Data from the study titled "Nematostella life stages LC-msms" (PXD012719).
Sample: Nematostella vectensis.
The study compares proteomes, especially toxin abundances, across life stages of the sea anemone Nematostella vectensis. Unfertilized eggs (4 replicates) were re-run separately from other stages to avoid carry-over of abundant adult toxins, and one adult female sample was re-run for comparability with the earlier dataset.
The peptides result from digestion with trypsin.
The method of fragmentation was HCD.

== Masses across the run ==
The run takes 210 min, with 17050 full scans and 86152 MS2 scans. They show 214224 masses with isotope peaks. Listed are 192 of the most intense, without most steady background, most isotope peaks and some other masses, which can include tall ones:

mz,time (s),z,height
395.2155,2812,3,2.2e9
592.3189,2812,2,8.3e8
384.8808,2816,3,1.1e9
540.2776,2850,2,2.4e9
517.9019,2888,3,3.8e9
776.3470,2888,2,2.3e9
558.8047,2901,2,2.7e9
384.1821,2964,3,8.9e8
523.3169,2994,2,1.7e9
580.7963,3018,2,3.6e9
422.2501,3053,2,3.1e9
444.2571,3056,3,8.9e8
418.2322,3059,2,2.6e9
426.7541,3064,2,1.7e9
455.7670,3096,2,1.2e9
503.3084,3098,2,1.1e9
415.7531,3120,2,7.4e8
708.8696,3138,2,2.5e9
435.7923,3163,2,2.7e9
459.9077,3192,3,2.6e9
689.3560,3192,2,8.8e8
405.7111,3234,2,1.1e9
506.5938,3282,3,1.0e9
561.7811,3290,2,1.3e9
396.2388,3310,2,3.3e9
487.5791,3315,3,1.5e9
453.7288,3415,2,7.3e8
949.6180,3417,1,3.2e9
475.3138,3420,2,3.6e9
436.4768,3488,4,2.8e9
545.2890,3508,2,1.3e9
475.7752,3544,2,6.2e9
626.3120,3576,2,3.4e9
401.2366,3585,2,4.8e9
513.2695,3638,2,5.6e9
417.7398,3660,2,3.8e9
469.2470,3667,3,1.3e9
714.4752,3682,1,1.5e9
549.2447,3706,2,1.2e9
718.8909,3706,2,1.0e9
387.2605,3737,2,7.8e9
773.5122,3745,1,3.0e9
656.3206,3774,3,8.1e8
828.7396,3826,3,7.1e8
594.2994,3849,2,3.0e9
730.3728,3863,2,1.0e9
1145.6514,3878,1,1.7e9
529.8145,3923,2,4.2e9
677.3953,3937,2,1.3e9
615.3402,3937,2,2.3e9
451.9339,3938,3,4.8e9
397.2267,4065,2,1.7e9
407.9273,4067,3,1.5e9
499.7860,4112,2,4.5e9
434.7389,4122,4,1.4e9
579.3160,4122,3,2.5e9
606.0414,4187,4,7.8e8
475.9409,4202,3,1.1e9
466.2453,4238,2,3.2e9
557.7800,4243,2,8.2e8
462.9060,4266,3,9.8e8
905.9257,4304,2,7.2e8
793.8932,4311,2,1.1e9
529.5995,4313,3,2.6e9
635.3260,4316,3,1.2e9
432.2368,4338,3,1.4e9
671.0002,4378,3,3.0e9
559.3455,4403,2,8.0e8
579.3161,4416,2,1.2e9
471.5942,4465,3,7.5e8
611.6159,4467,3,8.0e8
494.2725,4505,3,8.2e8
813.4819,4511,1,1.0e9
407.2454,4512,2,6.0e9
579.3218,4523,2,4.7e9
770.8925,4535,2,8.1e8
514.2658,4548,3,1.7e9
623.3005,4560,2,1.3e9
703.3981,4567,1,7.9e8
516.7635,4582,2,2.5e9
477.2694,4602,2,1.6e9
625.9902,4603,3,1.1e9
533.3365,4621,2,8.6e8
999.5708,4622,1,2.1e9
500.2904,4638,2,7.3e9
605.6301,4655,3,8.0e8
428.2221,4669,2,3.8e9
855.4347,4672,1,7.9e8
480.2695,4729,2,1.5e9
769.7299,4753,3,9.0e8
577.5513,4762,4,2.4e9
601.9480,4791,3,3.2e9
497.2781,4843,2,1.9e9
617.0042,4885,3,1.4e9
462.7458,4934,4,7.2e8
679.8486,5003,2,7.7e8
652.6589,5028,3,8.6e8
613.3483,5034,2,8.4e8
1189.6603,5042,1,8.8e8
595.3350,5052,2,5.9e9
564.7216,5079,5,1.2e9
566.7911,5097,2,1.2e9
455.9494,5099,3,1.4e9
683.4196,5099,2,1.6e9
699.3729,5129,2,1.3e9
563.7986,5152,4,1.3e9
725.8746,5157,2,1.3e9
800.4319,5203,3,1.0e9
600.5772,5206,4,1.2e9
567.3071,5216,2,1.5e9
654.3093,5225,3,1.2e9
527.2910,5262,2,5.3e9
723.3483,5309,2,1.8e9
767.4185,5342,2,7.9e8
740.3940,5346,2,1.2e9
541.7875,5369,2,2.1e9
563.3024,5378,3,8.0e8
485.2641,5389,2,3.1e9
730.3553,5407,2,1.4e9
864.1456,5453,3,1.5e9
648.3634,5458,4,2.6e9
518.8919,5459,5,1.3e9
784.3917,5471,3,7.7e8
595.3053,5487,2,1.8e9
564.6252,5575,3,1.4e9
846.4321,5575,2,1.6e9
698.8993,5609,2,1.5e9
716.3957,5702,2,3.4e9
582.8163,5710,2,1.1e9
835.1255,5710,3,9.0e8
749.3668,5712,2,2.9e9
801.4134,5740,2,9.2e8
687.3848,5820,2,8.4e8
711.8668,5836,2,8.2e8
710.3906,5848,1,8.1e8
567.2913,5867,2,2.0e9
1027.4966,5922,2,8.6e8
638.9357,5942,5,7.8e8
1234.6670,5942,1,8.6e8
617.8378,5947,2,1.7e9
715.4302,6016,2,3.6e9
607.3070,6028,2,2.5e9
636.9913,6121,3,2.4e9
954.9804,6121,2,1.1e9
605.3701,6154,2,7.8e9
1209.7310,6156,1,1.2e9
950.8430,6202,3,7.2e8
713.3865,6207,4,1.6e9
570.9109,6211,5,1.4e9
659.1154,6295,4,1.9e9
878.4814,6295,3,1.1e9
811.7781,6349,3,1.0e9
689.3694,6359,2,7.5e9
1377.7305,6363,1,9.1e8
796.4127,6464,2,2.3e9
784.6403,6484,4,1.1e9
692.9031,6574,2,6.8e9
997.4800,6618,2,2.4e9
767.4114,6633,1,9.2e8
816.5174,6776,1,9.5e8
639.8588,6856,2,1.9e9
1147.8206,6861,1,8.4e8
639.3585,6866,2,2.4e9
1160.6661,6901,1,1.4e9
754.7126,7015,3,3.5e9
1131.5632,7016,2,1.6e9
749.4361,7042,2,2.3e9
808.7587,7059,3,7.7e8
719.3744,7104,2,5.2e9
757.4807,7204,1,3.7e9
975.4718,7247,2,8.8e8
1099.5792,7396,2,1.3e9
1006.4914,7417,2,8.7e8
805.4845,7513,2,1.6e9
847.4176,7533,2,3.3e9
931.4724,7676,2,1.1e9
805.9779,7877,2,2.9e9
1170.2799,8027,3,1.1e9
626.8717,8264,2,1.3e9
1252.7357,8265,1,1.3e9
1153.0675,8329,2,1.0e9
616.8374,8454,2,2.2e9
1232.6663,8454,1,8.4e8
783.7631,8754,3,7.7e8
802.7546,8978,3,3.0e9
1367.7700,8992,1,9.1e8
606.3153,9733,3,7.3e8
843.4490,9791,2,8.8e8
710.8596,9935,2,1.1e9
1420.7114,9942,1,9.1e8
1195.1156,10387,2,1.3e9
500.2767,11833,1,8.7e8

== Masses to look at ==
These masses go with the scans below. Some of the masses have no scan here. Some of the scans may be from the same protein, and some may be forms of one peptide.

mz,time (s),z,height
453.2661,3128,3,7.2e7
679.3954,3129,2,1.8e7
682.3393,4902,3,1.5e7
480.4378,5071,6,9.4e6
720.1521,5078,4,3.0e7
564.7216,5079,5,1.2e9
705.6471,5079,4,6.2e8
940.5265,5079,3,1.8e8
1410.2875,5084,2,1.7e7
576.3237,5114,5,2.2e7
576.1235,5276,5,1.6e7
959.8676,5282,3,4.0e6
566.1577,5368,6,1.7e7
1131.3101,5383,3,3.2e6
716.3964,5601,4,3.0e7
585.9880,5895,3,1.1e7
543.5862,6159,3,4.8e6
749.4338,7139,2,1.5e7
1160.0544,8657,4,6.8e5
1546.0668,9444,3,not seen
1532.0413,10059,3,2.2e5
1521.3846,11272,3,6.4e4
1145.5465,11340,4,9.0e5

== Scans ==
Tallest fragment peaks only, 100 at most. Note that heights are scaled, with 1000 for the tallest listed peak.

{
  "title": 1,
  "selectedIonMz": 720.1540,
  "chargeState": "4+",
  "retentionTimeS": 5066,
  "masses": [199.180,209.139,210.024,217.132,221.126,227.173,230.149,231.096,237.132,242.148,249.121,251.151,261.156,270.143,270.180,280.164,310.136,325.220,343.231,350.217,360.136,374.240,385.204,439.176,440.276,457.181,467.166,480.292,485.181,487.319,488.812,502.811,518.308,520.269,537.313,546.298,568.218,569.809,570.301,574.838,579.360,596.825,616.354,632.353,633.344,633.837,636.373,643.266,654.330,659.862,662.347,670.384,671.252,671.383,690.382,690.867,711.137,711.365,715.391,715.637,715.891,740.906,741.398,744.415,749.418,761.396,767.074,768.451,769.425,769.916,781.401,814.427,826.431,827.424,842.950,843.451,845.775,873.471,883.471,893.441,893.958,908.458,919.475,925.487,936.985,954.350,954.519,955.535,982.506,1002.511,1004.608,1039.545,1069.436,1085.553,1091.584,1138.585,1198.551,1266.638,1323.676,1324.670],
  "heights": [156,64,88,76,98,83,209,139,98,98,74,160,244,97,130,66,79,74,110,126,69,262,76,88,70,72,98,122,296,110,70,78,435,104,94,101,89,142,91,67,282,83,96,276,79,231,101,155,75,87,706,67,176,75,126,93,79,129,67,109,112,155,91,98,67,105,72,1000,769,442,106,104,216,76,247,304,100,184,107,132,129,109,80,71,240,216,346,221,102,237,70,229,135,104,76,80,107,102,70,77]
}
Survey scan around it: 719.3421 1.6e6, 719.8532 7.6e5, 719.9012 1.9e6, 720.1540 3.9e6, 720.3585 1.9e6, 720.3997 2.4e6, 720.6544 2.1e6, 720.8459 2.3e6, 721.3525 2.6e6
Peak labels: no ion series assigned
ID: unassigned

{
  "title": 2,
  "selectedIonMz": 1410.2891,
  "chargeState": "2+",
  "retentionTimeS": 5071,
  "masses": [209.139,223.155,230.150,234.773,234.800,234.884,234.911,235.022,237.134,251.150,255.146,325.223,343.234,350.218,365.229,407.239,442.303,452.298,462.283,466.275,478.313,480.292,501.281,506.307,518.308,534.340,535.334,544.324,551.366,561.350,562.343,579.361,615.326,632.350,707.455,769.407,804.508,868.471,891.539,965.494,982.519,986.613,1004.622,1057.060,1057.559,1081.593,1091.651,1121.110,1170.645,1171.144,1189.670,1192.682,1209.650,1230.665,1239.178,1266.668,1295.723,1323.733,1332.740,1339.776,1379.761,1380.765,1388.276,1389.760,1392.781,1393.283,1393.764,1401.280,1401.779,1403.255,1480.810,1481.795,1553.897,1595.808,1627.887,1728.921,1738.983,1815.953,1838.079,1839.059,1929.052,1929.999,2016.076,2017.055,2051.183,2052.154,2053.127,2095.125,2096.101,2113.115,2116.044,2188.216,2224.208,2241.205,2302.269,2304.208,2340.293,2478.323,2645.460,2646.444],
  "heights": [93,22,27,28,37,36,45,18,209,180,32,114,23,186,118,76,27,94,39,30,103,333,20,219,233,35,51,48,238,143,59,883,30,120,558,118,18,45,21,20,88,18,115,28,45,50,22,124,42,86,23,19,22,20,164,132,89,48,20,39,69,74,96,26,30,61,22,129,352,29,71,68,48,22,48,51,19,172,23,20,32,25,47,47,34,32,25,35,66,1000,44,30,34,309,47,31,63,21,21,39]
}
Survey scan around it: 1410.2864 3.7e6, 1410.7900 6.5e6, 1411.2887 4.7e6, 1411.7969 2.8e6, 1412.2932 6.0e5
Peak labels: 518.308 y4, 632.350 y5 +N, 769.407 y6 +H, 868.471 y7 +V, 982.519 y8 +N, 1081.593 y9 +V, 1209.650 y10 +Q, 1266.668 y11 +G, 1379.761 y12 +L, 1480.810 y13 +T, 1627.887 y14 +F, 1728.921 y15 +T, 1815.953 y16 +S, 1929.052 y17 +I, 2016.076 y18 +S, 2113.115 y19 +P, 1057.060 y19++, 2241.205 y20 +K, 1121.110 y20++, 2340.293 y21 +V, 1170.645 y21++, 1239.178 y22++ +H, 1295.723 y23++ +L, 230.150 b2 +TK, 343.234 b3 +L, 480.292 b4 +H, 579.361 b5 +V, 707.455 b6 +K, 804.508 b7 +P, 891.539 b8 +S, 1004.622 b9 +I, 1091.651 b10 +S, 1339.776 b12 +TF, 1553.897 b14 +TL, 1738.983 b16 +GQ, 1838.079 b17 +V, 2051.183 b19 +NV, 2188.216 b20 +H, 2302.269 b21 +N, 2645.460 b24 +PFV, 501.281 y4-NH3, 615.326 y5-NH3, 965.494 y8-NH3, 2095.125 y19-H2O, 2096.101 y19-NH3, 2224.208 y20-NH3, 1230.665 y22-NH3++, 325.223 b3-H2O, 462.283 b4-H2O, 561.350 b5-H2O, 562.343 b5-NH3, 986.613 b9-H2O, 452.298 a4, 551.366 a5, 1401.280 parent-H2O++, 1401.779 parent-NH3++, 209.139 internal HV-CO, 223.155 internal LH-CO, 237.134 internal HV, 251.150 internal LH, 350.218 internal LHV, 365.229 internal HVK, 478.313 internal KLHV, 1057.559 y19++ 13C, 1171.144 y21++ 13C, 1380.765 y12 13C, 2646.444 b24 13C
ID: TKLHVKPSISTFTLGQVNVHNPFVR (confidence 0.99)

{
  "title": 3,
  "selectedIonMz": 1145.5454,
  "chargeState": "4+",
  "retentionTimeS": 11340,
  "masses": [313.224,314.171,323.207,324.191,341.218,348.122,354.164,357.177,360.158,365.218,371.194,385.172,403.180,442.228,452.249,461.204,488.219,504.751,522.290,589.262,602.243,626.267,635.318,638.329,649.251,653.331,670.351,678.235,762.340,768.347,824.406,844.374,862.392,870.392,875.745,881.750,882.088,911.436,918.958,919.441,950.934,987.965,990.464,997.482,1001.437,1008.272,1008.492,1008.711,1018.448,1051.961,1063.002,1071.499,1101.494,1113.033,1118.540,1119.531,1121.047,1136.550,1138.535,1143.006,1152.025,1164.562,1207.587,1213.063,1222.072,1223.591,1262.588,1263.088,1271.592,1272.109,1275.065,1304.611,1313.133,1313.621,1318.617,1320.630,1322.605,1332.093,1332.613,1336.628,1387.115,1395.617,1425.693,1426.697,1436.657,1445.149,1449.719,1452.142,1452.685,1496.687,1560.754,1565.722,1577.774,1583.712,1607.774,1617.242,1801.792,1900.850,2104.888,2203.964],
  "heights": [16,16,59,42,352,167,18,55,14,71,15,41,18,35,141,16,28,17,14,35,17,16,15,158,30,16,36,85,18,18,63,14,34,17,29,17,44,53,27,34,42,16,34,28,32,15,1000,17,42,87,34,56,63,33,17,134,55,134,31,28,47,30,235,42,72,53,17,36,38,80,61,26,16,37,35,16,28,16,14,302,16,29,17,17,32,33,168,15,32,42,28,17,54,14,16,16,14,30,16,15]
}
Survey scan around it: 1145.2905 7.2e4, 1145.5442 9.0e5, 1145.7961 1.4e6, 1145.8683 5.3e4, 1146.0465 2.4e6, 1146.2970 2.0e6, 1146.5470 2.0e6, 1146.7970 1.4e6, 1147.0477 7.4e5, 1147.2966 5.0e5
Peak labels: 365.218 y3 +FAK, 452.249 y4 +S, 638.329 y5 +W, 824.406 y6 +W, 911.436 y7 +S, 1008.492 y8 +P, 504.751 y8++, 1136.550 y9 +Q, 1207.587 y10 +A, 1336.628 y11 +E, 1449.719 y12 +I, 1577.774 y13 +Q, 341.218 b3 +QLV, 670.351 b6 +PTM, 1018.448 b9 +C[+57.0215]GM, 918.958 b16++, 1071.499 b19++ +SSM, 1121.047 b20++ +V, 1164.562 b21++ +S, 1222.072 b22++ +D, 1271.592 b23++ +V, 1445.149 b26++ +TMD, 1565.722 b28++ +LQ, 990.464 y8-H2O, 1118.540 y9-H2O, 1119.531 y9-NH3, 1318.617 y11-H2O, 1560.754 y13-NH3, 323.207 b3-H2O, 324.191 b3-NH3, 522.290 b5-NH3, 653.331 b6-NH3, 870.392 b8-NH3, 1001.437 b9-NH3, 997.482 b18-NH3++, 1063.002 b19-NH3++, 1213.063 b22-H2O++, 1262.588 b23-H2O++, 1263.088 b23-NH3++, 1313.133 b24-H2O++, 1313.621 b24-NH3++, 1436.657 b26-NH3++, 313.224 a3, 314.171 internal IEA, 348.122 internal TMD, 357.177 internal DLQ, 360.158 internal MDL, 371.194 internal QIE, 403.180 internal SDVT, 442.228 internal QIEA, 461.204 internal TMDL, 488.219 internal MDLQ, 678.235 internal PTMC[+57.0215]GM
ID: QLVPTMC[+57.0215]GMPLNMHLISSMVSDVTMDLQIEAQPSWWSFAK (confidence 0.99)

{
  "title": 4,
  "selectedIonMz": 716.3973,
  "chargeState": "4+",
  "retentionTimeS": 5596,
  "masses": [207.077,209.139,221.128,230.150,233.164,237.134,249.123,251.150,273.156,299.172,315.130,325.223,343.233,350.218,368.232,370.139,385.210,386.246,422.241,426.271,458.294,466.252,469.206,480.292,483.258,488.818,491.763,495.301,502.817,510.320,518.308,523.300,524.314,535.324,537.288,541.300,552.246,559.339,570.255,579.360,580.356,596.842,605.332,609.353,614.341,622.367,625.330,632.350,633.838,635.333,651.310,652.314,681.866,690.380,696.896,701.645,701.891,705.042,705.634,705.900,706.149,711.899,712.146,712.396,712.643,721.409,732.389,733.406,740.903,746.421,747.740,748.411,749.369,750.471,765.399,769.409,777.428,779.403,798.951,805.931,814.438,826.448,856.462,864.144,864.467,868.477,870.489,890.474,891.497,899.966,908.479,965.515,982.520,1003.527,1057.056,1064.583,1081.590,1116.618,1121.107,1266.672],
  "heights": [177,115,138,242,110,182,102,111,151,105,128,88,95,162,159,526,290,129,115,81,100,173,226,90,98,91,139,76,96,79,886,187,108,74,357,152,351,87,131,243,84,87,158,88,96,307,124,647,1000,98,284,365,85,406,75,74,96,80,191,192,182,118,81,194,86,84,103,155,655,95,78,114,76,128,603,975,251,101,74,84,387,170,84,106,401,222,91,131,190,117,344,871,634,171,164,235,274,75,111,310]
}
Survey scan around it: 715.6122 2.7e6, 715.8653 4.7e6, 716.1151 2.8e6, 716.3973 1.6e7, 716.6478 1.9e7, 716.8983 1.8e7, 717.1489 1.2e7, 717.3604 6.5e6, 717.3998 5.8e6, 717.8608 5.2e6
Peak labels: 518.308 y4, 632.350 y5 +N, 769.409 y6 +H, 385.210 y6++, 868.477 y7 +V, 982.520 y8 +N, 491.763 y8++, 1081.590 y9 +V, 541.300 y9++, 605.332 y10++ +Q, 1266.672 y11 +G, 633.838 y11++, 690.380 y12++ +L, 740.903 y13++ +T, 814.438 y14++ +F, 908.479 y16++ +ST, 1057.056 y19++ +PSI, 705.042 y19+++, 1121.107 y20++ +K, 747.740 y20+++, 826.448 y22+++ +HV, 864.144 y23+++ +L, 273.156 b2 +[+43.0058]-TK, 523.300 b4 +LH, 622.367 b5 +V, 524.314 b9++, 798.951 b14++, 891.497 b16++ +GQ, 625.330 y11-NH3++, 681.866 y12-NH3++, 732.389 y13-NH3++, 805.931 y14-NH3++, 899.966 y16-NH3++, 368.232 b3-H2O, 609.353 b11-H2O++, 733.406 b13-H2O++, 495.301 a4, 711.899 parent-H2O++++, 712.146 parent-NH3++++, 209.139 internal HV-CO, 221.128 internal TF-CO, 237.134 internal HV, 249.123 internal TF, 251.150 internal LH, 299.172 internal LGQ, 325.223 internal VKP, 350.218 internal LHV, 426.271 internal KPSI, 712.396 parent-NH3++++ 13C, 712.643 parent-NH3++++ 13C2
ID: [+43.0058]-TKLHVKPSISTFTLGQVNVHNPFVR (confidence 0.30); or TK[+43.0058]LHVKPSISTFTLGQVNVHNPFVR (confidence 0.20); or TKLHVK[+43.0058]PSISTFTLGQVNVHNPFVR (confidence 0.05)
Too few site-determining ions to place the modification firmly.

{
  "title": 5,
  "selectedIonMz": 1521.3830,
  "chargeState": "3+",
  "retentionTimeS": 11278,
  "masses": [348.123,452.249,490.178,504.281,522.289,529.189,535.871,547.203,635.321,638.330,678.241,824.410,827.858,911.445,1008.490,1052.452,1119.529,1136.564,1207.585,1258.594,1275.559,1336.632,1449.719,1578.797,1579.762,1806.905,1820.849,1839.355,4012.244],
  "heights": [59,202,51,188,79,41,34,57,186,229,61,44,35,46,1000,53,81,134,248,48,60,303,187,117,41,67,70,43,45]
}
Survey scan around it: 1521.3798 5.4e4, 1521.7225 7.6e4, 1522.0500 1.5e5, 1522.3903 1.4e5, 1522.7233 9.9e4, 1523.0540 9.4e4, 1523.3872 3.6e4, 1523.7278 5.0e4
Compared with scan 3, the neutral mass is about 17.03 Da lighter. The peaks in common include that scan's y5, y6, y7, y8, y9, y10, y11 and y12.
Peak labels: 452.249 y4, 638.330 y5 +W, 824.410 y6 +W, 911.445 y7 +S, 1008.490 y8 +P, 1136.564 y9 +Q, 1207.585 y10 +A, 1336.632 y11 +E, 1449.719 y12 +I, 522.289 b5, 1119.529 y9-NH3, 504.281 b5-H2O, 635.321 b6-H2O, 348.123 internal TMD, 490.178 internal PTMC[+57.0215], 547.203 internal PTMC[+57.0215]G, 678.241 internal PTMC[+57.0215]GM
ID: [-17.0265]-QLVPTMC[+57.0215]GMPLNMHLISSMVSDVTMDLQIEAQPSWWSFAK (confidence 0.90)

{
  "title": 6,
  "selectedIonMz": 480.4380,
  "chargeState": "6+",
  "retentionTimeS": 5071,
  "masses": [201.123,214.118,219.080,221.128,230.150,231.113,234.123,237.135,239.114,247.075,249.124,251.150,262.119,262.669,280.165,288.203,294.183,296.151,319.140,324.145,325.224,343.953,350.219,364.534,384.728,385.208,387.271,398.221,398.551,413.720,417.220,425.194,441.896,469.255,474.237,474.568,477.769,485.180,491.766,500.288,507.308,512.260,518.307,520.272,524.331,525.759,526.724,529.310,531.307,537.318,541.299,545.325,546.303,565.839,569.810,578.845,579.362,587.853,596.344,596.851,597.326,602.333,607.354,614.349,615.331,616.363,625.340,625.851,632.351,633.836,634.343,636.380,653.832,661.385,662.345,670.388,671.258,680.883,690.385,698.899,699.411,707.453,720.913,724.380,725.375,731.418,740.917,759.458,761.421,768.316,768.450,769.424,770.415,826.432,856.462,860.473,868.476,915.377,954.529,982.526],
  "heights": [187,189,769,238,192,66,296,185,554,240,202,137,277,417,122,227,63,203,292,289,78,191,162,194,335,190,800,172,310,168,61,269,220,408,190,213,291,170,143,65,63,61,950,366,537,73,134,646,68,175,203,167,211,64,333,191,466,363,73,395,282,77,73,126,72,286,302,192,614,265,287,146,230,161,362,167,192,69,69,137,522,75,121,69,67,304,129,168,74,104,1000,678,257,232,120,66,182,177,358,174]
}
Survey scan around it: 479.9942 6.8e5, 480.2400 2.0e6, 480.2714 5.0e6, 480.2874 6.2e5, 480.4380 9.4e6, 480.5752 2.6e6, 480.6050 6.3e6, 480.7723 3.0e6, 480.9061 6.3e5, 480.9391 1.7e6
Peak labels: no ion series assigned
ID: none found

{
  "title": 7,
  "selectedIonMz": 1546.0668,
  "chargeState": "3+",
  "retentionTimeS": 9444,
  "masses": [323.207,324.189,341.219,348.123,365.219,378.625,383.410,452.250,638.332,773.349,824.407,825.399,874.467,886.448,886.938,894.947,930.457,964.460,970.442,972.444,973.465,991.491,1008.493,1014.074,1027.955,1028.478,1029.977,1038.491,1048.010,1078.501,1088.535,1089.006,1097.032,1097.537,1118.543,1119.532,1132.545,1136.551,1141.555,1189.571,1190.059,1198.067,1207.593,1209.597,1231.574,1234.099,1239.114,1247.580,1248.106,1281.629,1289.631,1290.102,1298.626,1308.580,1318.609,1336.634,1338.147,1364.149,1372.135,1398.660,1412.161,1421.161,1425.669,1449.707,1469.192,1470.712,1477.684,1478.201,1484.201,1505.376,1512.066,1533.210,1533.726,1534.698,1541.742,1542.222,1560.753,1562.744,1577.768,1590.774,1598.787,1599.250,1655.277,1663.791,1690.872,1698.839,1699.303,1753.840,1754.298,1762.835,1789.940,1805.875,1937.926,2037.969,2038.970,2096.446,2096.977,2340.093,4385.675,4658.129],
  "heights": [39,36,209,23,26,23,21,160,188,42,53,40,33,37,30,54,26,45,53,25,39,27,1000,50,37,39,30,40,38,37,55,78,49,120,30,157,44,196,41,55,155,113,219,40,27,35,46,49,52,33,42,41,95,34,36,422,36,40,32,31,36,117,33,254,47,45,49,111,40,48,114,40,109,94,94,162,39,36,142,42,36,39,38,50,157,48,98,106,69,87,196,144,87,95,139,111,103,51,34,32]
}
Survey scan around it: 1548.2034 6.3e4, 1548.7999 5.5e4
Peak labels: 365.219 y3 +FAK, 452.250 y4 +S, 638.332 y5 +W, 824.407 y6 +W, 1008.493 y8 +PS, 1136.551 y9 +Q, 1207.593 y10 +A, 1336.634 y11 +E, 1449.707 y12 +I, 1577.768 y13 +Q, 1690.872 y14 +L, 1805.875 y15 +D, 2037.969 y17 +TM, 1372.135 y24++, 341.219 b3 +QLV, 1118.543 y9-H2O, 1119.532 y9-NH3, 1189.571 y10-H2O, 1318.609 y11-H2O, 1560.753 y13-NH3, 894.947 y15-NH3++, 323.207 b3-H2O, 324.189 b3-NH3, 1762.835 b15-H2O, 348.123 internal TMD, 2038.970 y17 13C
ID: QLVPTMC[+57.0215]GMPLNMH[+57.0215]LISSMVSDVTMDLQIEAQPSWWSFAK (confidence 0.20); or QLVPTM[+57.0215]C[+57.0215]GMPLNMHLISSMVSDVTMDLQIEAQPSWWSFAK (confidence 0.10); or QLVPTMC[+57.0215]GM[+57.0215]PLNMHLISSMVSDVTMDLQIEAQPSWWSFAK (confidence 0.10)
Too few site-determining ions to place the modification firmly.

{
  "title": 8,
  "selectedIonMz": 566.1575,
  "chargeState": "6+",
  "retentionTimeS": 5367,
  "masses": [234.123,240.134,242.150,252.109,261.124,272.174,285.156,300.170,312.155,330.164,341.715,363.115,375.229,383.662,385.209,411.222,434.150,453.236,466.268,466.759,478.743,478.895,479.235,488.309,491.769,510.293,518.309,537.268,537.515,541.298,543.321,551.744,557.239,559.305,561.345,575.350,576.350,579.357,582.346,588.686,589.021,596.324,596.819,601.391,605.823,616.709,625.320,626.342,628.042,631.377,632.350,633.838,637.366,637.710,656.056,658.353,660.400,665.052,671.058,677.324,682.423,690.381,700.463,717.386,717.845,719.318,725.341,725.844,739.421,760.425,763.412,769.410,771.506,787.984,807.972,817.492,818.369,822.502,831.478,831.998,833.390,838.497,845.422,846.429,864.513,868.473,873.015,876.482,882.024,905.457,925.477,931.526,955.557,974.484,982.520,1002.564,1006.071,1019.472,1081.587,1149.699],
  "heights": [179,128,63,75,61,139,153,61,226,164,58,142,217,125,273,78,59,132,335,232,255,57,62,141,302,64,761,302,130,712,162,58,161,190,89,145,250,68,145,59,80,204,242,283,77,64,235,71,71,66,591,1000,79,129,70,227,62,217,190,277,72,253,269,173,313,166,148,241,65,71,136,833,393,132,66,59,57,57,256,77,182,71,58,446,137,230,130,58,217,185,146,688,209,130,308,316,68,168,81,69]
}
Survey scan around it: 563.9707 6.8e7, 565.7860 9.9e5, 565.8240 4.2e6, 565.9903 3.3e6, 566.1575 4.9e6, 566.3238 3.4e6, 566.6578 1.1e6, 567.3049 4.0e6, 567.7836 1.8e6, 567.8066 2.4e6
Peak labels: 518.309 y4, 632.350 y5 +N, 769.410 y6 +H, 385.209 y6++, 868.473 y7 +V, 982.520 y8 +N, 491.769 y8++, 1081.587 y9 +V, 541.298 y9++, 633.838 y11++ +GQ, 690.381 y12++ +L, 330.164 b3 +LDT, 1149.699 b10, 575.350 b10++, 787.984 b14++, 882.024 b16++ +ST, 955.557 b17++ +F, 1006.071 b18++ +T, 671.058 b18+++, 596.819 y10-NH3++, 625.320 y11-NH3++, 312.155 b3-H2O, 822.502 b15-H2O++, 873.015 b16-H2O++, 285.156 internal GQV
ID: LDTLKTKLHVKPSISTFTLGQVNVHNPFVR picked at isotope +2 (confidence 0.90)

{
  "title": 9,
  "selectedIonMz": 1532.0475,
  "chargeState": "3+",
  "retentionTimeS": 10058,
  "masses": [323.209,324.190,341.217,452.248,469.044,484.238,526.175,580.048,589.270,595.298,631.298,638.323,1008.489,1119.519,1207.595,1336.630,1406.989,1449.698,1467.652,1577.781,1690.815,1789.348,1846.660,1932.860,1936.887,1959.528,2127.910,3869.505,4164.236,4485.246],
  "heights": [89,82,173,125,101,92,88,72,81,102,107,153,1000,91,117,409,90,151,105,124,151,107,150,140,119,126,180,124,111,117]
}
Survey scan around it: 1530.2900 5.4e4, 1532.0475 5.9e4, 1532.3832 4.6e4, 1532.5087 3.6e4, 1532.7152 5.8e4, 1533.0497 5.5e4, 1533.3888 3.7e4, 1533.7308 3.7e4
Peak labels: 452.248 y4, 638.323 y5 +W, 1008.489 y8 +PSW, 1207.595 y10 +AQ, 1336.630 y11 +E, 1449.698 y12 +I, 1577.781 y13 +Q, 1936.887 y16 +MDL, 1789.348 y31++, 324.190 b3 +[-17.0265]-QLV, 1119.519 y9-NH3, 595.298 y10-H2O++
ID: [-17.0265]-QLVPTM[+15.9949]C[+57.0215]GMPLNM[+15.9949]HLISSMVSDVTMDLQIEAQPSWWSFAK (confidence 0.10); or [-17.0265]-QLVPTM[+15.9949]C[+57.0215]GMPLNMHLISSM[+15.9949]VSDVTMDLQIEAQPSWWSFAK (confidence 0.10); or [-17.0265]-QLVPTMC[+57.0215]GM[+15.9949]PLNM[+15.9949]HLISSMVSDVTMDLQIEAQPSWWSFAK (confidence 0.10); or [-17.0265]-QLVPTMC[+57.0215]GM[+15.9949]PLNMHLISSM[+15.9949]VSDVTMDLQIEAQPSWWSFAK (confidence 0.10)
Too few site-determining ions to place the modification firmly.

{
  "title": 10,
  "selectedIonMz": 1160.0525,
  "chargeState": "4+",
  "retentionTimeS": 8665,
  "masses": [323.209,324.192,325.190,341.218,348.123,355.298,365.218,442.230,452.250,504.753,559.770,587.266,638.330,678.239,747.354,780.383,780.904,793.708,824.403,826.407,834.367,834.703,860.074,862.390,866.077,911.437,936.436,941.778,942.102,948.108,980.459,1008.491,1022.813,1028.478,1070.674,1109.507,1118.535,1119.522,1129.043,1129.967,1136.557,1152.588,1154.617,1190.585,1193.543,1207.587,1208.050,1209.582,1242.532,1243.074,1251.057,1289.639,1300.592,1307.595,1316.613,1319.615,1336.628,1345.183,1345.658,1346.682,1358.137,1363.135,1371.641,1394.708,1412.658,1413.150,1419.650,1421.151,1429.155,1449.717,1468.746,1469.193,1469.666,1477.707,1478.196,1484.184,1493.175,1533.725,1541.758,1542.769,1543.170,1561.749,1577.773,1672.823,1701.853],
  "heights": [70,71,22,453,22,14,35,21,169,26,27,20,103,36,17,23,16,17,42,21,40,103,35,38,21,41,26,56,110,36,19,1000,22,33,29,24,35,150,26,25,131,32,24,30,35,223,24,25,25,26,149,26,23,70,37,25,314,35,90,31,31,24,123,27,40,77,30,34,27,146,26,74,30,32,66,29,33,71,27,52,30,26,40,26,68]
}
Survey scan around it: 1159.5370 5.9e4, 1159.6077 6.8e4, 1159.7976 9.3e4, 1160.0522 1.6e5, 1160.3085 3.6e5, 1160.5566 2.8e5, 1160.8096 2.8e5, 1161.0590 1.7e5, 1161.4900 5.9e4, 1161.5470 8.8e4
Peak labels: no ion series assigned
ID: unassigned

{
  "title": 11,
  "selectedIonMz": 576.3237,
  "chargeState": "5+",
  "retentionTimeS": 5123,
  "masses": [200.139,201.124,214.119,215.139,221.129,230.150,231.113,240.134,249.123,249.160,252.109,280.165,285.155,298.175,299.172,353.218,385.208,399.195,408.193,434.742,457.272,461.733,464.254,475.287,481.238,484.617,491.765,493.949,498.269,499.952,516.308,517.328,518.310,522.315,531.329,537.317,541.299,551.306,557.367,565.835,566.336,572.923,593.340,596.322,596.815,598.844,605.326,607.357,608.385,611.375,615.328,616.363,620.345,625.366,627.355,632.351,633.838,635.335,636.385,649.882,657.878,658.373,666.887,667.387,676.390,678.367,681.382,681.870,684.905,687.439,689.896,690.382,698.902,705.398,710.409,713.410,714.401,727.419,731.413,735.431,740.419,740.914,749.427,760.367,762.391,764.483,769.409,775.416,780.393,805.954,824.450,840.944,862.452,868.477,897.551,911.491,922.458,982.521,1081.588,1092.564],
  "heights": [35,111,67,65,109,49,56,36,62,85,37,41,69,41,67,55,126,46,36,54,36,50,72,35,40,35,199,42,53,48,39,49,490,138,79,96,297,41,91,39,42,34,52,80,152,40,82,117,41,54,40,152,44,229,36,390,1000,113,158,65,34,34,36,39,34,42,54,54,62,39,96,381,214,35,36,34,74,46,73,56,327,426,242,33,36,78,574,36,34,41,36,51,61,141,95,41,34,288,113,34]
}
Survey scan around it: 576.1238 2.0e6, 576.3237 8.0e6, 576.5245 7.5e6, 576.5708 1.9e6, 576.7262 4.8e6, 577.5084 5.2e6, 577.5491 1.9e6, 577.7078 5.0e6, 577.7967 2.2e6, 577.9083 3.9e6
Peak labels: 518.310 y4, 632.351 y5 +N, 769.409 y6 +H, 385.208 y6++, 868.477 y7 +V, 434.742 y7++, 982.521 y8 +N, 491.765 y8++, 1081.588 y9 +V, 541.299 y9++, 605.326 y10++ +Q, 633.838 y11++ +G, 690.382 y12++ +L, 230.150 b2 +TK, 615.328 y5-NH3, 596.815 y10-NH3++, 681.870 y12-NH3++, 201.124 internal SI, 214.119 internal VN, 215.139 internal TL, 221.129 internal TF-CO, 231.113 internal TF-H2O, 249.123 internal TF, 252.109 internal HN, 280.165 internal PSI-H2O, 285.155 internal GQV, 298.175 internal PSI, 299.172 internal LGQ, 399.195 internal GQVN
ID: TKLHVK[+58.0055]PSISTFTLGQVNVHNPFVR (confidence 0.25); or TK[+58.0055]LHVKPSISTFTLGQVNVHNPFVR (confidence 0.05)
Too few site-determining ions to place the modification firmly.

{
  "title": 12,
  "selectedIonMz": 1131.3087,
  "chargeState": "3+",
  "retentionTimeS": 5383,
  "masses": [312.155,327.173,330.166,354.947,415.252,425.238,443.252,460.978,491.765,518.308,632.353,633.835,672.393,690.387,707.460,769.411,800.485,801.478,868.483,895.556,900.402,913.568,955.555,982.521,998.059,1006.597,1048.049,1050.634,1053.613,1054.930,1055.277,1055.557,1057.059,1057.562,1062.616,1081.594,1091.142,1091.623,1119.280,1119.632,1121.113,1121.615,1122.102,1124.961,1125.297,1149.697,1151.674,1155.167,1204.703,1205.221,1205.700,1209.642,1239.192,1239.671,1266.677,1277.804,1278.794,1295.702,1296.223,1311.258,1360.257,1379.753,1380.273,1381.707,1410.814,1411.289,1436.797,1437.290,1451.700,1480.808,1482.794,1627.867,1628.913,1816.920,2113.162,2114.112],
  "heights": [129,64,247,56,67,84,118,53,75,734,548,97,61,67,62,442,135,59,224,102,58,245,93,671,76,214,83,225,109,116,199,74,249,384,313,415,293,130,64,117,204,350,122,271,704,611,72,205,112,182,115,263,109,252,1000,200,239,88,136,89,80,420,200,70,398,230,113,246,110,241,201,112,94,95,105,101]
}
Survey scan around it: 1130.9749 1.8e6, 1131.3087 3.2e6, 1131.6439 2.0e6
Peak labels: 518.308 y4, 632.353 y5 +N, 769.411 y6 +H, 868.483 y7 +V, 982.521 y8 +N, 491.765 y8++, 1081.594 y9 +V, 1209.642 y10 +Q, 1266.677 y11 +G, 633.835 y11++, 1379.753 y12 +L, 690.387 y12++, 1480.808 y13 +T, 1627.867 y14 +F, 1057.059 y19++, 1121.113 y20++ +K, 1239.192 y22++ +HV, 1295.702 y23++ +L, 330.166 b3 +LDT, 443.252 b4 +L, 672.393 b6 +KT, 800.485 b7 +K, 913.568 b8 +L, 1050.634 b9 +H, 1149.697 b10 +V, 1277.804 b11 +K, 955.555 b17++, 1062.616 b19++ +TL, 1091.142 b20++ +G, 1155.167 b21++ +Q, 1204.703 b22++ +V, 1311.258 b24++ +NV, 1436.797 b26++ +HN, 1048.049 y19-H2O++, 312.155 b3-H2O, 425.238 b4-H2O, 895.556 b8-H2O, 1053.613 b19-H2O++, 415.252 a4, 1124.961 parent-NH3+++, 1057.562 y19++ 13C, 1121.615 y20++ 13C, 1125.297 parent-NH3+++ 13C, 1437.290 b26++ 13C
ID: LDTLKTKLHVKPSISTFTLGQVNVHNPFVR picked at isotope +2 (confidence 0.99)

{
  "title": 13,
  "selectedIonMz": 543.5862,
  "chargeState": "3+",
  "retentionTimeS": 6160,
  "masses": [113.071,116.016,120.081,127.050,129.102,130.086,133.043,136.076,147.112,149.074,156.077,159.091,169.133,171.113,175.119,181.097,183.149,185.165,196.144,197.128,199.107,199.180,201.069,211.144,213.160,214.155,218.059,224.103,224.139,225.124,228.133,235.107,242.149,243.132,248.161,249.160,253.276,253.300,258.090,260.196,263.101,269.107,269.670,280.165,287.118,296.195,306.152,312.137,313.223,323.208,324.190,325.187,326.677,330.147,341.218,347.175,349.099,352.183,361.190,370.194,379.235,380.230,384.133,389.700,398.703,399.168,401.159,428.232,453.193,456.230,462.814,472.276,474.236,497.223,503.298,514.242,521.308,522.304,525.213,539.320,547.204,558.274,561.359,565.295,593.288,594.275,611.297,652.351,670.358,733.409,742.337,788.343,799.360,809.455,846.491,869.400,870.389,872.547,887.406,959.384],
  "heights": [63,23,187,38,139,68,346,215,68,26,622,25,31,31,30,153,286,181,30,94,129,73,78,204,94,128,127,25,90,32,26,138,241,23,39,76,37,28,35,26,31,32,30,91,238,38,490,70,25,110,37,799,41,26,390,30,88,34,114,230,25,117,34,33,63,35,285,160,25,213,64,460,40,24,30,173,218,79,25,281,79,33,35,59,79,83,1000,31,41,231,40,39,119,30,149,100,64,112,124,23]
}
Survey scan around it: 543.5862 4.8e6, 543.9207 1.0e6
Peak labels: 156.077 y1 +H, 287.118 y2 +M, 401.159 y3 +N, 514.242 y4 +L, 611.297 y5 +P, 306.152 y5++, 742.337 y6 +M, 799.360 y7 +G, 959.384 y8 +C[+57.0215], 242.149 b2 +QL, 341.218 b3 +V, 539.320 b5 +PT, 670.358 b6 +M, 887.406 b8 +C[+57.0215]G, 269.107 y2-H2O, 384.133 y3-NH3, 497.223 y4-NH3, 594.275 y5-NH3, 224.139 b2-H2O, 225.124 b2-NH3, 323.208 b3-H2O, 324.190 b3-NH3, 521.308 b5-H2O, 652.351 b6-H2O, 869.400 b8-H2O, 870.389 b8-NH3, 214.155 a2, 313.223 a3, 169.133 internal VP-CO, 171.113 internal PT-CO, 181.097 internal PT-H2O, 183.149 internal PL-CO, 185.165 internal LV-CO, 197.128 internal VP, 199.107 internal PT, 211.144 internal PL, 213.160 internal LV, 218.059 internal C[+57.0215]G, 228.133 internal LN, 312.137 internal PTM-H2O, 325.187 internal PLN, 330.147 internal PTM, 349.099 internal MC[+57.0215]G, 456.230 internal MPLN, 133.043 immonium C(cam)
ID: QLVPTMC[+57.0215]GMPLNMH (confidence 0.99)

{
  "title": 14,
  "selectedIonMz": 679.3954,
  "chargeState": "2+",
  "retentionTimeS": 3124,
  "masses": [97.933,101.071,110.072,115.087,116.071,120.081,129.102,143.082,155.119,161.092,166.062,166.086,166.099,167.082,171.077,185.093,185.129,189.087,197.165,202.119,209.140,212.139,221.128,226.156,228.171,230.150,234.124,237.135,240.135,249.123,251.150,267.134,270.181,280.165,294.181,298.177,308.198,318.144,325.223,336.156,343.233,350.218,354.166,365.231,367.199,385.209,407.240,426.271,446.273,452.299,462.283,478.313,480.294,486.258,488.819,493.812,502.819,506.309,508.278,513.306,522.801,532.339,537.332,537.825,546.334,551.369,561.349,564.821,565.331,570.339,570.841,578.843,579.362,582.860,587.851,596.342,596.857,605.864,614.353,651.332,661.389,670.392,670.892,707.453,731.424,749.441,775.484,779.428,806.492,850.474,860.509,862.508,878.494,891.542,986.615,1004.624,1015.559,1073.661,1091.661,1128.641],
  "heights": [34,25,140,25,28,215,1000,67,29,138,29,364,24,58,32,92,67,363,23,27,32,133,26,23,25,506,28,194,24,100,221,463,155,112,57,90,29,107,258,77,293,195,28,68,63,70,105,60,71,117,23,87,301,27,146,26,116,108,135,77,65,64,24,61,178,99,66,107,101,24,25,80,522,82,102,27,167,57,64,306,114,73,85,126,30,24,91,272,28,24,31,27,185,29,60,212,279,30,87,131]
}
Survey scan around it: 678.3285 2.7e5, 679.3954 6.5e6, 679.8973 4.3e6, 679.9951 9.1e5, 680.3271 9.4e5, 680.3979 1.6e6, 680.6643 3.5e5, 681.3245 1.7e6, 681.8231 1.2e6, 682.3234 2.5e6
Compared with scan 2, the neutral mass is about 1461.79 Da lighter. Shared peaks include scan 2's b2, b3, b4, b5, b6, b8, b9 and b10. Shifted by that mass: scan 2's y15 to 267.134 (y2 here), y16 to 354.166 (y3 here), y19 to 651.332 (y6 here), y20 to 779.428 (y7 here), y21 to 878.494 (y8 here).
Peak labels: 166.086 y1 +F, 267.134 y2 +T, 354.166 y3 +S, 651.332 y6 +PSI, 779.428 y7 +K, 878.494 y8 +V, 1015.559 y9 +H, 508.278 y9++, 1128.641 y10 +L, 564.821 y10++, 230.150 b2 +TK, 343.233 b3 +L, 480.294 b4 +H, 579.362 b5 +V, 707.453 b6 +K, 891.542 b8 +PS, 446.273 b8++, 1004.624 b9 +I, 502.819 b9++, 1091.661 b10 +S, 546.334 b10++, 596.857 b11++ +T, 249.123 y2-H2O, 336.156 y3-H2O, 212.139 b2-H2O, 325.223 b3-H2O, 462.283 b4-H2O, 561.349 b5-H2O, 986.615 b9-H2O, 493.812 b9-H2O++, 537.332 b10-H2O++, 537.825 b10-NH3++, 587.851 b11-H2O++, 452.299 a4, 551.369 a5, 670.392 parent-H2O++, 161.092 internal ST-CO, 167.082 internal PS-H2O, 171.077 internal ST-H2O, 185.093 internal PS, 189.087 internal ST, 209.140 internal HV-CO, 226.156 internal KP, 228.171 internal VK, 237.135 internal HV, 251.150 internal LH, 280.165 internal PSI-H2O, 298.177 internal PSI, 350.218 internal LHV, 365.231 internal HVK, 385.209 internal PSIS, 426.271 internal KPSI, 478.313 internal KLHV, 486.258 internal PSIST, 110.072 immonium H, 120.081 immonium F, 670.892 parent-H2O++ 13C
ID: TKLHVKPSISTF (confidence 0.99)

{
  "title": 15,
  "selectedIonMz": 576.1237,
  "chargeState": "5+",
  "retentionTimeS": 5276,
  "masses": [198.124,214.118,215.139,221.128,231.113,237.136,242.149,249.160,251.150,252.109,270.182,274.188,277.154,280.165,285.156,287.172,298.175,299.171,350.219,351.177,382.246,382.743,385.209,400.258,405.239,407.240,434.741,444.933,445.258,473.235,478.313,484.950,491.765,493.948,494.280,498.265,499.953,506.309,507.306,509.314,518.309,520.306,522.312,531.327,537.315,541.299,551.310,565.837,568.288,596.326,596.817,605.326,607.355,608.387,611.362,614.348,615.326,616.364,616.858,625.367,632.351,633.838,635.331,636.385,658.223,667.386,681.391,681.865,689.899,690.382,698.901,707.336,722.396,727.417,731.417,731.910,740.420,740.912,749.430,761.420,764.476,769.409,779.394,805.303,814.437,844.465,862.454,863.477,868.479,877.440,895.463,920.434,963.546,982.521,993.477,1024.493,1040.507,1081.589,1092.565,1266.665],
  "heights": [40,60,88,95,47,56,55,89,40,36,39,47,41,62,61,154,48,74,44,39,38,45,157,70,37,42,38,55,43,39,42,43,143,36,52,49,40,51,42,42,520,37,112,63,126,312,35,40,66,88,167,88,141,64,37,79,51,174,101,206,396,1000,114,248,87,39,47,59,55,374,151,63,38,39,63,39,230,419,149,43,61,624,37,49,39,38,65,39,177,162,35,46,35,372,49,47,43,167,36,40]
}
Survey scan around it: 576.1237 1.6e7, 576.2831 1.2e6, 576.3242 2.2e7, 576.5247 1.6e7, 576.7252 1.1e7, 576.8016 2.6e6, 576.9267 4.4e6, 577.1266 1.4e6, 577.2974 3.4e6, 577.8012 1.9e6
Compared with scan 2, this peptide measures about 57.02 Da heavier. Shared peaks include scan 2's y4, y5, y6, y7, y8, y9 and y11. Shifted by that mass: scan 2's b2 to 287.172, b3 to 400.258, b4 to 537.315, b5 to 636.385, b6 to 764.476.
Peak labels: 274.188 y2 +VR, 518.309 y4 +PF, 632.351 y5 +N, 769.409 y6 +H, 385.209 y6++, 868.479 y7 +V, 434.741 y7++, 982.521 y8 +N, 491.765 y8++, 1081.589 y9 +V, 541.299 y9++, 605.326 y10++ +Q, 1266.665 y11 +G, 633.838 y11++, 690.382 y12++ +L, 740.912 y13++ +T, 814.437 y14++ +F, 287.172 b2 +[+57.0215]-TK, 400.258 b3 +L, 537.315 b4 +H, 636.385 b5 +V, 764.476 b6 +K, 382.743 b6++, 531.327 b9++ +PSI, 625.367 b11++ +ST, 698.901 b12++ +F, 749.430 b13++ +T, 499.953 b13+++, 615.326 y5-NH3, 596.817 y10-NH3++, 681.865 y12-NH3++, 382.246 b3-H2O, 565.837 b10-H2O++, 616.364 b11-H2O++, 616.858 b11-NH3++, 689.899 b12-H2O++, 740.420 b13-H2O++, 608.387 a5, 214.118 internal VN, 215.139 internal TL, 237.136 internal HV, 251.150 internal LH, 252.109 internal HN, 280.165 internal PSI-H2O, 285.156 internal GQV, 298.175 internal PSI, 299.171 internal LGQ, 350.219 internal LHV, 351.177 internal NVH, 478.313 internal KLHV
ID: [+57.0215]-TKLHVKPSISTFTLGQVNVHNPFVR (confidence 0.60); or TK[+57.0215]LHVKPSISTFTLGQVNVHNPFVR (confidence 0.15)
Too few site-determining ions to place the modification firmly.

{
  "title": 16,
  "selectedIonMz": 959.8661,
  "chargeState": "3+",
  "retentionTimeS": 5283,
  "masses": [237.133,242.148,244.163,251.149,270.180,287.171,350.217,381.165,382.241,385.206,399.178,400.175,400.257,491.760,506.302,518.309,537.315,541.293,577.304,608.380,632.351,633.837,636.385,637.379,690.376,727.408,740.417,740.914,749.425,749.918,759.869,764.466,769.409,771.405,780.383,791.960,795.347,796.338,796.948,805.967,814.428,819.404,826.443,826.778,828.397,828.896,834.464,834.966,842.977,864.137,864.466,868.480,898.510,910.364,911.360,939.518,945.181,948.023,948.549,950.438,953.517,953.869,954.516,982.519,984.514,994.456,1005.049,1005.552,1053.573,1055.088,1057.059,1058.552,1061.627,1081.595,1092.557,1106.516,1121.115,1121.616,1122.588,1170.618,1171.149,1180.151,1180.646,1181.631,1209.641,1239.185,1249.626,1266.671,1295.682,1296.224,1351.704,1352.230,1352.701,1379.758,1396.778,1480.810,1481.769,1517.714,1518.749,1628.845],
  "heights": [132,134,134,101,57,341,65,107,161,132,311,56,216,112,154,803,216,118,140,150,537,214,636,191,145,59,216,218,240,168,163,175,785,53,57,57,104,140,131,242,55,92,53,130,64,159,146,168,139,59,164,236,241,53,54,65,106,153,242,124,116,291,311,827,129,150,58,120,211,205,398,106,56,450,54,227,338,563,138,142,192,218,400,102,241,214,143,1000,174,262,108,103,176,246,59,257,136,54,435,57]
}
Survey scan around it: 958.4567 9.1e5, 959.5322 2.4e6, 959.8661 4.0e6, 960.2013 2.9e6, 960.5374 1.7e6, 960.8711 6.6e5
Against scan 2, this peptide measures about 58.01 Da heavier. Recurring here: scan 2's y9, y10, y11, y12, y13, y19++, y20++ and y22++. Shifted by that mass: scan 2's b5 to 637.379.
Peak labels: 518.309 y4, 632.351 y5 +N, 769.409 y6 +H, 385.206 y6++, 868.480 y7 +V, 982.519 y8 +N, 491.760 y8++, 1081.595 y9 +V, 541.293 y9++, 1209.641 y10 +Q, 1266.671 y11 +G, 633.837 y11++, 1379.758 y12 +L, 690.376 y12++, 1480.810 y13 +T, 740.914 y13++, 814.428 y14++ +F, 1057.059 y19++, 1121.115 y20++ +K, 1239.185 y22++ +HV, 637.379 b5, 749.918 b13++, 834.966 b15++ +LG, 948.549 b17++ +QV, 1005.552 b18++ +N, 1055.088 b19++ +V, 1180.646 b21++ +HN, 1352.230 b24++ +PFV, 251.149 y4-NH3++, 1249.626 y11-NH3, 826.443 b15-NH3++, 939.518 b17-H2O++, 953.869 parent-H2O+++, 237.133 internal HV, 350.217 internal LHV, 1121.616 y20++ 13C
ID: TK[+58.0055]LHVKPSISTFTLGQVNVHNPFVR (confidence 0.65); or TKLHVK[+58.0055]PSISTFTLGQVNVHNPFVR (confidence 0.05)
Too few site-determining ions to place the modification firmly.

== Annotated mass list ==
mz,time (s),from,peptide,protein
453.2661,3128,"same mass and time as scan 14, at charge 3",TKLHVKPSISTF,Vitellogenin (A7S177)
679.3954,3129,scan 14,TKLHVKPSISTF,Vitellogenin (A7S177)
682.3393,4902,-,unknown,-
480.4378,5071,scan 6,unknown,-
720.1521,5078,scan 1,unknown,-
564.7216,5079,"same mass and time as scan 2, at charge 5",TKLHVKPSISTFTLGQVNVHNPFVR,Vitellogenin (A7S177)
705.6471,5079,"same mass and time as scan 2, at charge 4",TKLHVKPSISTFTLGQVNVHNPFVR,Vitellogenin (A7S177)
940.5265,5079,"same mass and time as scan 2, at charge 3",TKLHVKPSISTFTLGQVNVHNPFVR,Vitellogenin (A7S177)
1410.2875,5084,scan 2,TKLHVKPSISTFTLGQVNVHNPFVR,Vitellogenin (A7S177)
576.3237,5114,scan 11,TKLHVK[+58.0055]PSISTFTLGQVNVHNPFVR (only a guess),"Vitellogenin (A7S177), if the peptide is right"
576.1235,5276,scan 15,[+57.0215]-TKLHVKPSISTFTLGQVNVHNPFVR (uncertain),"Vitellogenin (A7S177), if the peptide is right"
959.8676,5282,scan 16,TK[+58.0055]LHVKPSISTFTLGQVNVHNPFVR (uncertain),"Vitellogenin (A7S177), if the peptide is right"
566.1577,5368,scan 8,LDTLKTKLHVKPSISTFTLGQVNVHNPFVR picked at isotope +2,Vitellogenin (A7S177)
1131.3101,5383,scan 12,LDTLKTKLHVKPSISTFTLGQVNVHNPFVR picked at isotope +2,Vitellogenin (A7S177)
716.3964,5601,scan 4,[+43.0058]-TKLHVKPSISTFTLGQVNVHNPFVR (only a guess),"Vitellogenin (A7S177), if the peptide is right"
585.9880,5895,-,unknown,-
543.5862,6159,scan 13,QLVPTMC[+57.0215]GMPLNMH,Vitellogenin (A7S177)
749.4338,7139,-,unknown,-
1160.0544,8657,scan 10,unknown,-
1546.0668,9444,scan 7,QLVPTMC[+57.0215]GMPLNMH[+57.0215]LISSMVSDVTMDLQIEAQPSWWSFAK (only a guess),"Vitellogenin (A7S177), if the peptide is right"
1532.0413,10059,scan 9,[-17.0265]-QLVPTM[+15.9949]C[+57.0215]GMPLNM[+15.9949]HLISSMVSDVTMDLQIEAQPSWWSFAK (only a guess),"Vitellogenin (A7S177), if the peptide is right"
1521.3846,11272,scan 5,[-17.0265]-QLVPTMC[+57.0215]GMPLNMHLISSMVSDVTMDLQIEAQPSWWSFAK,Vitellogenin (A7S177)
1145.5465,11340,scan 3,QLVPTMC[+57.0215]GMPLNMHLISSMVSDVTMDLQIEAQPSWWSFAK,Vitellogenin (A7S177)

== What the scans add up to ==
- Scans 2, 3, 5, 8, 12, 13 and 14: 5 peptides of Vitellogenin (NEMVEDRAFT_v1g205229, A7S177). These scans cover residues 909-978 of its 1488 residues. Scans 4, 7, 9, 11, 15 and 16 may belong here too.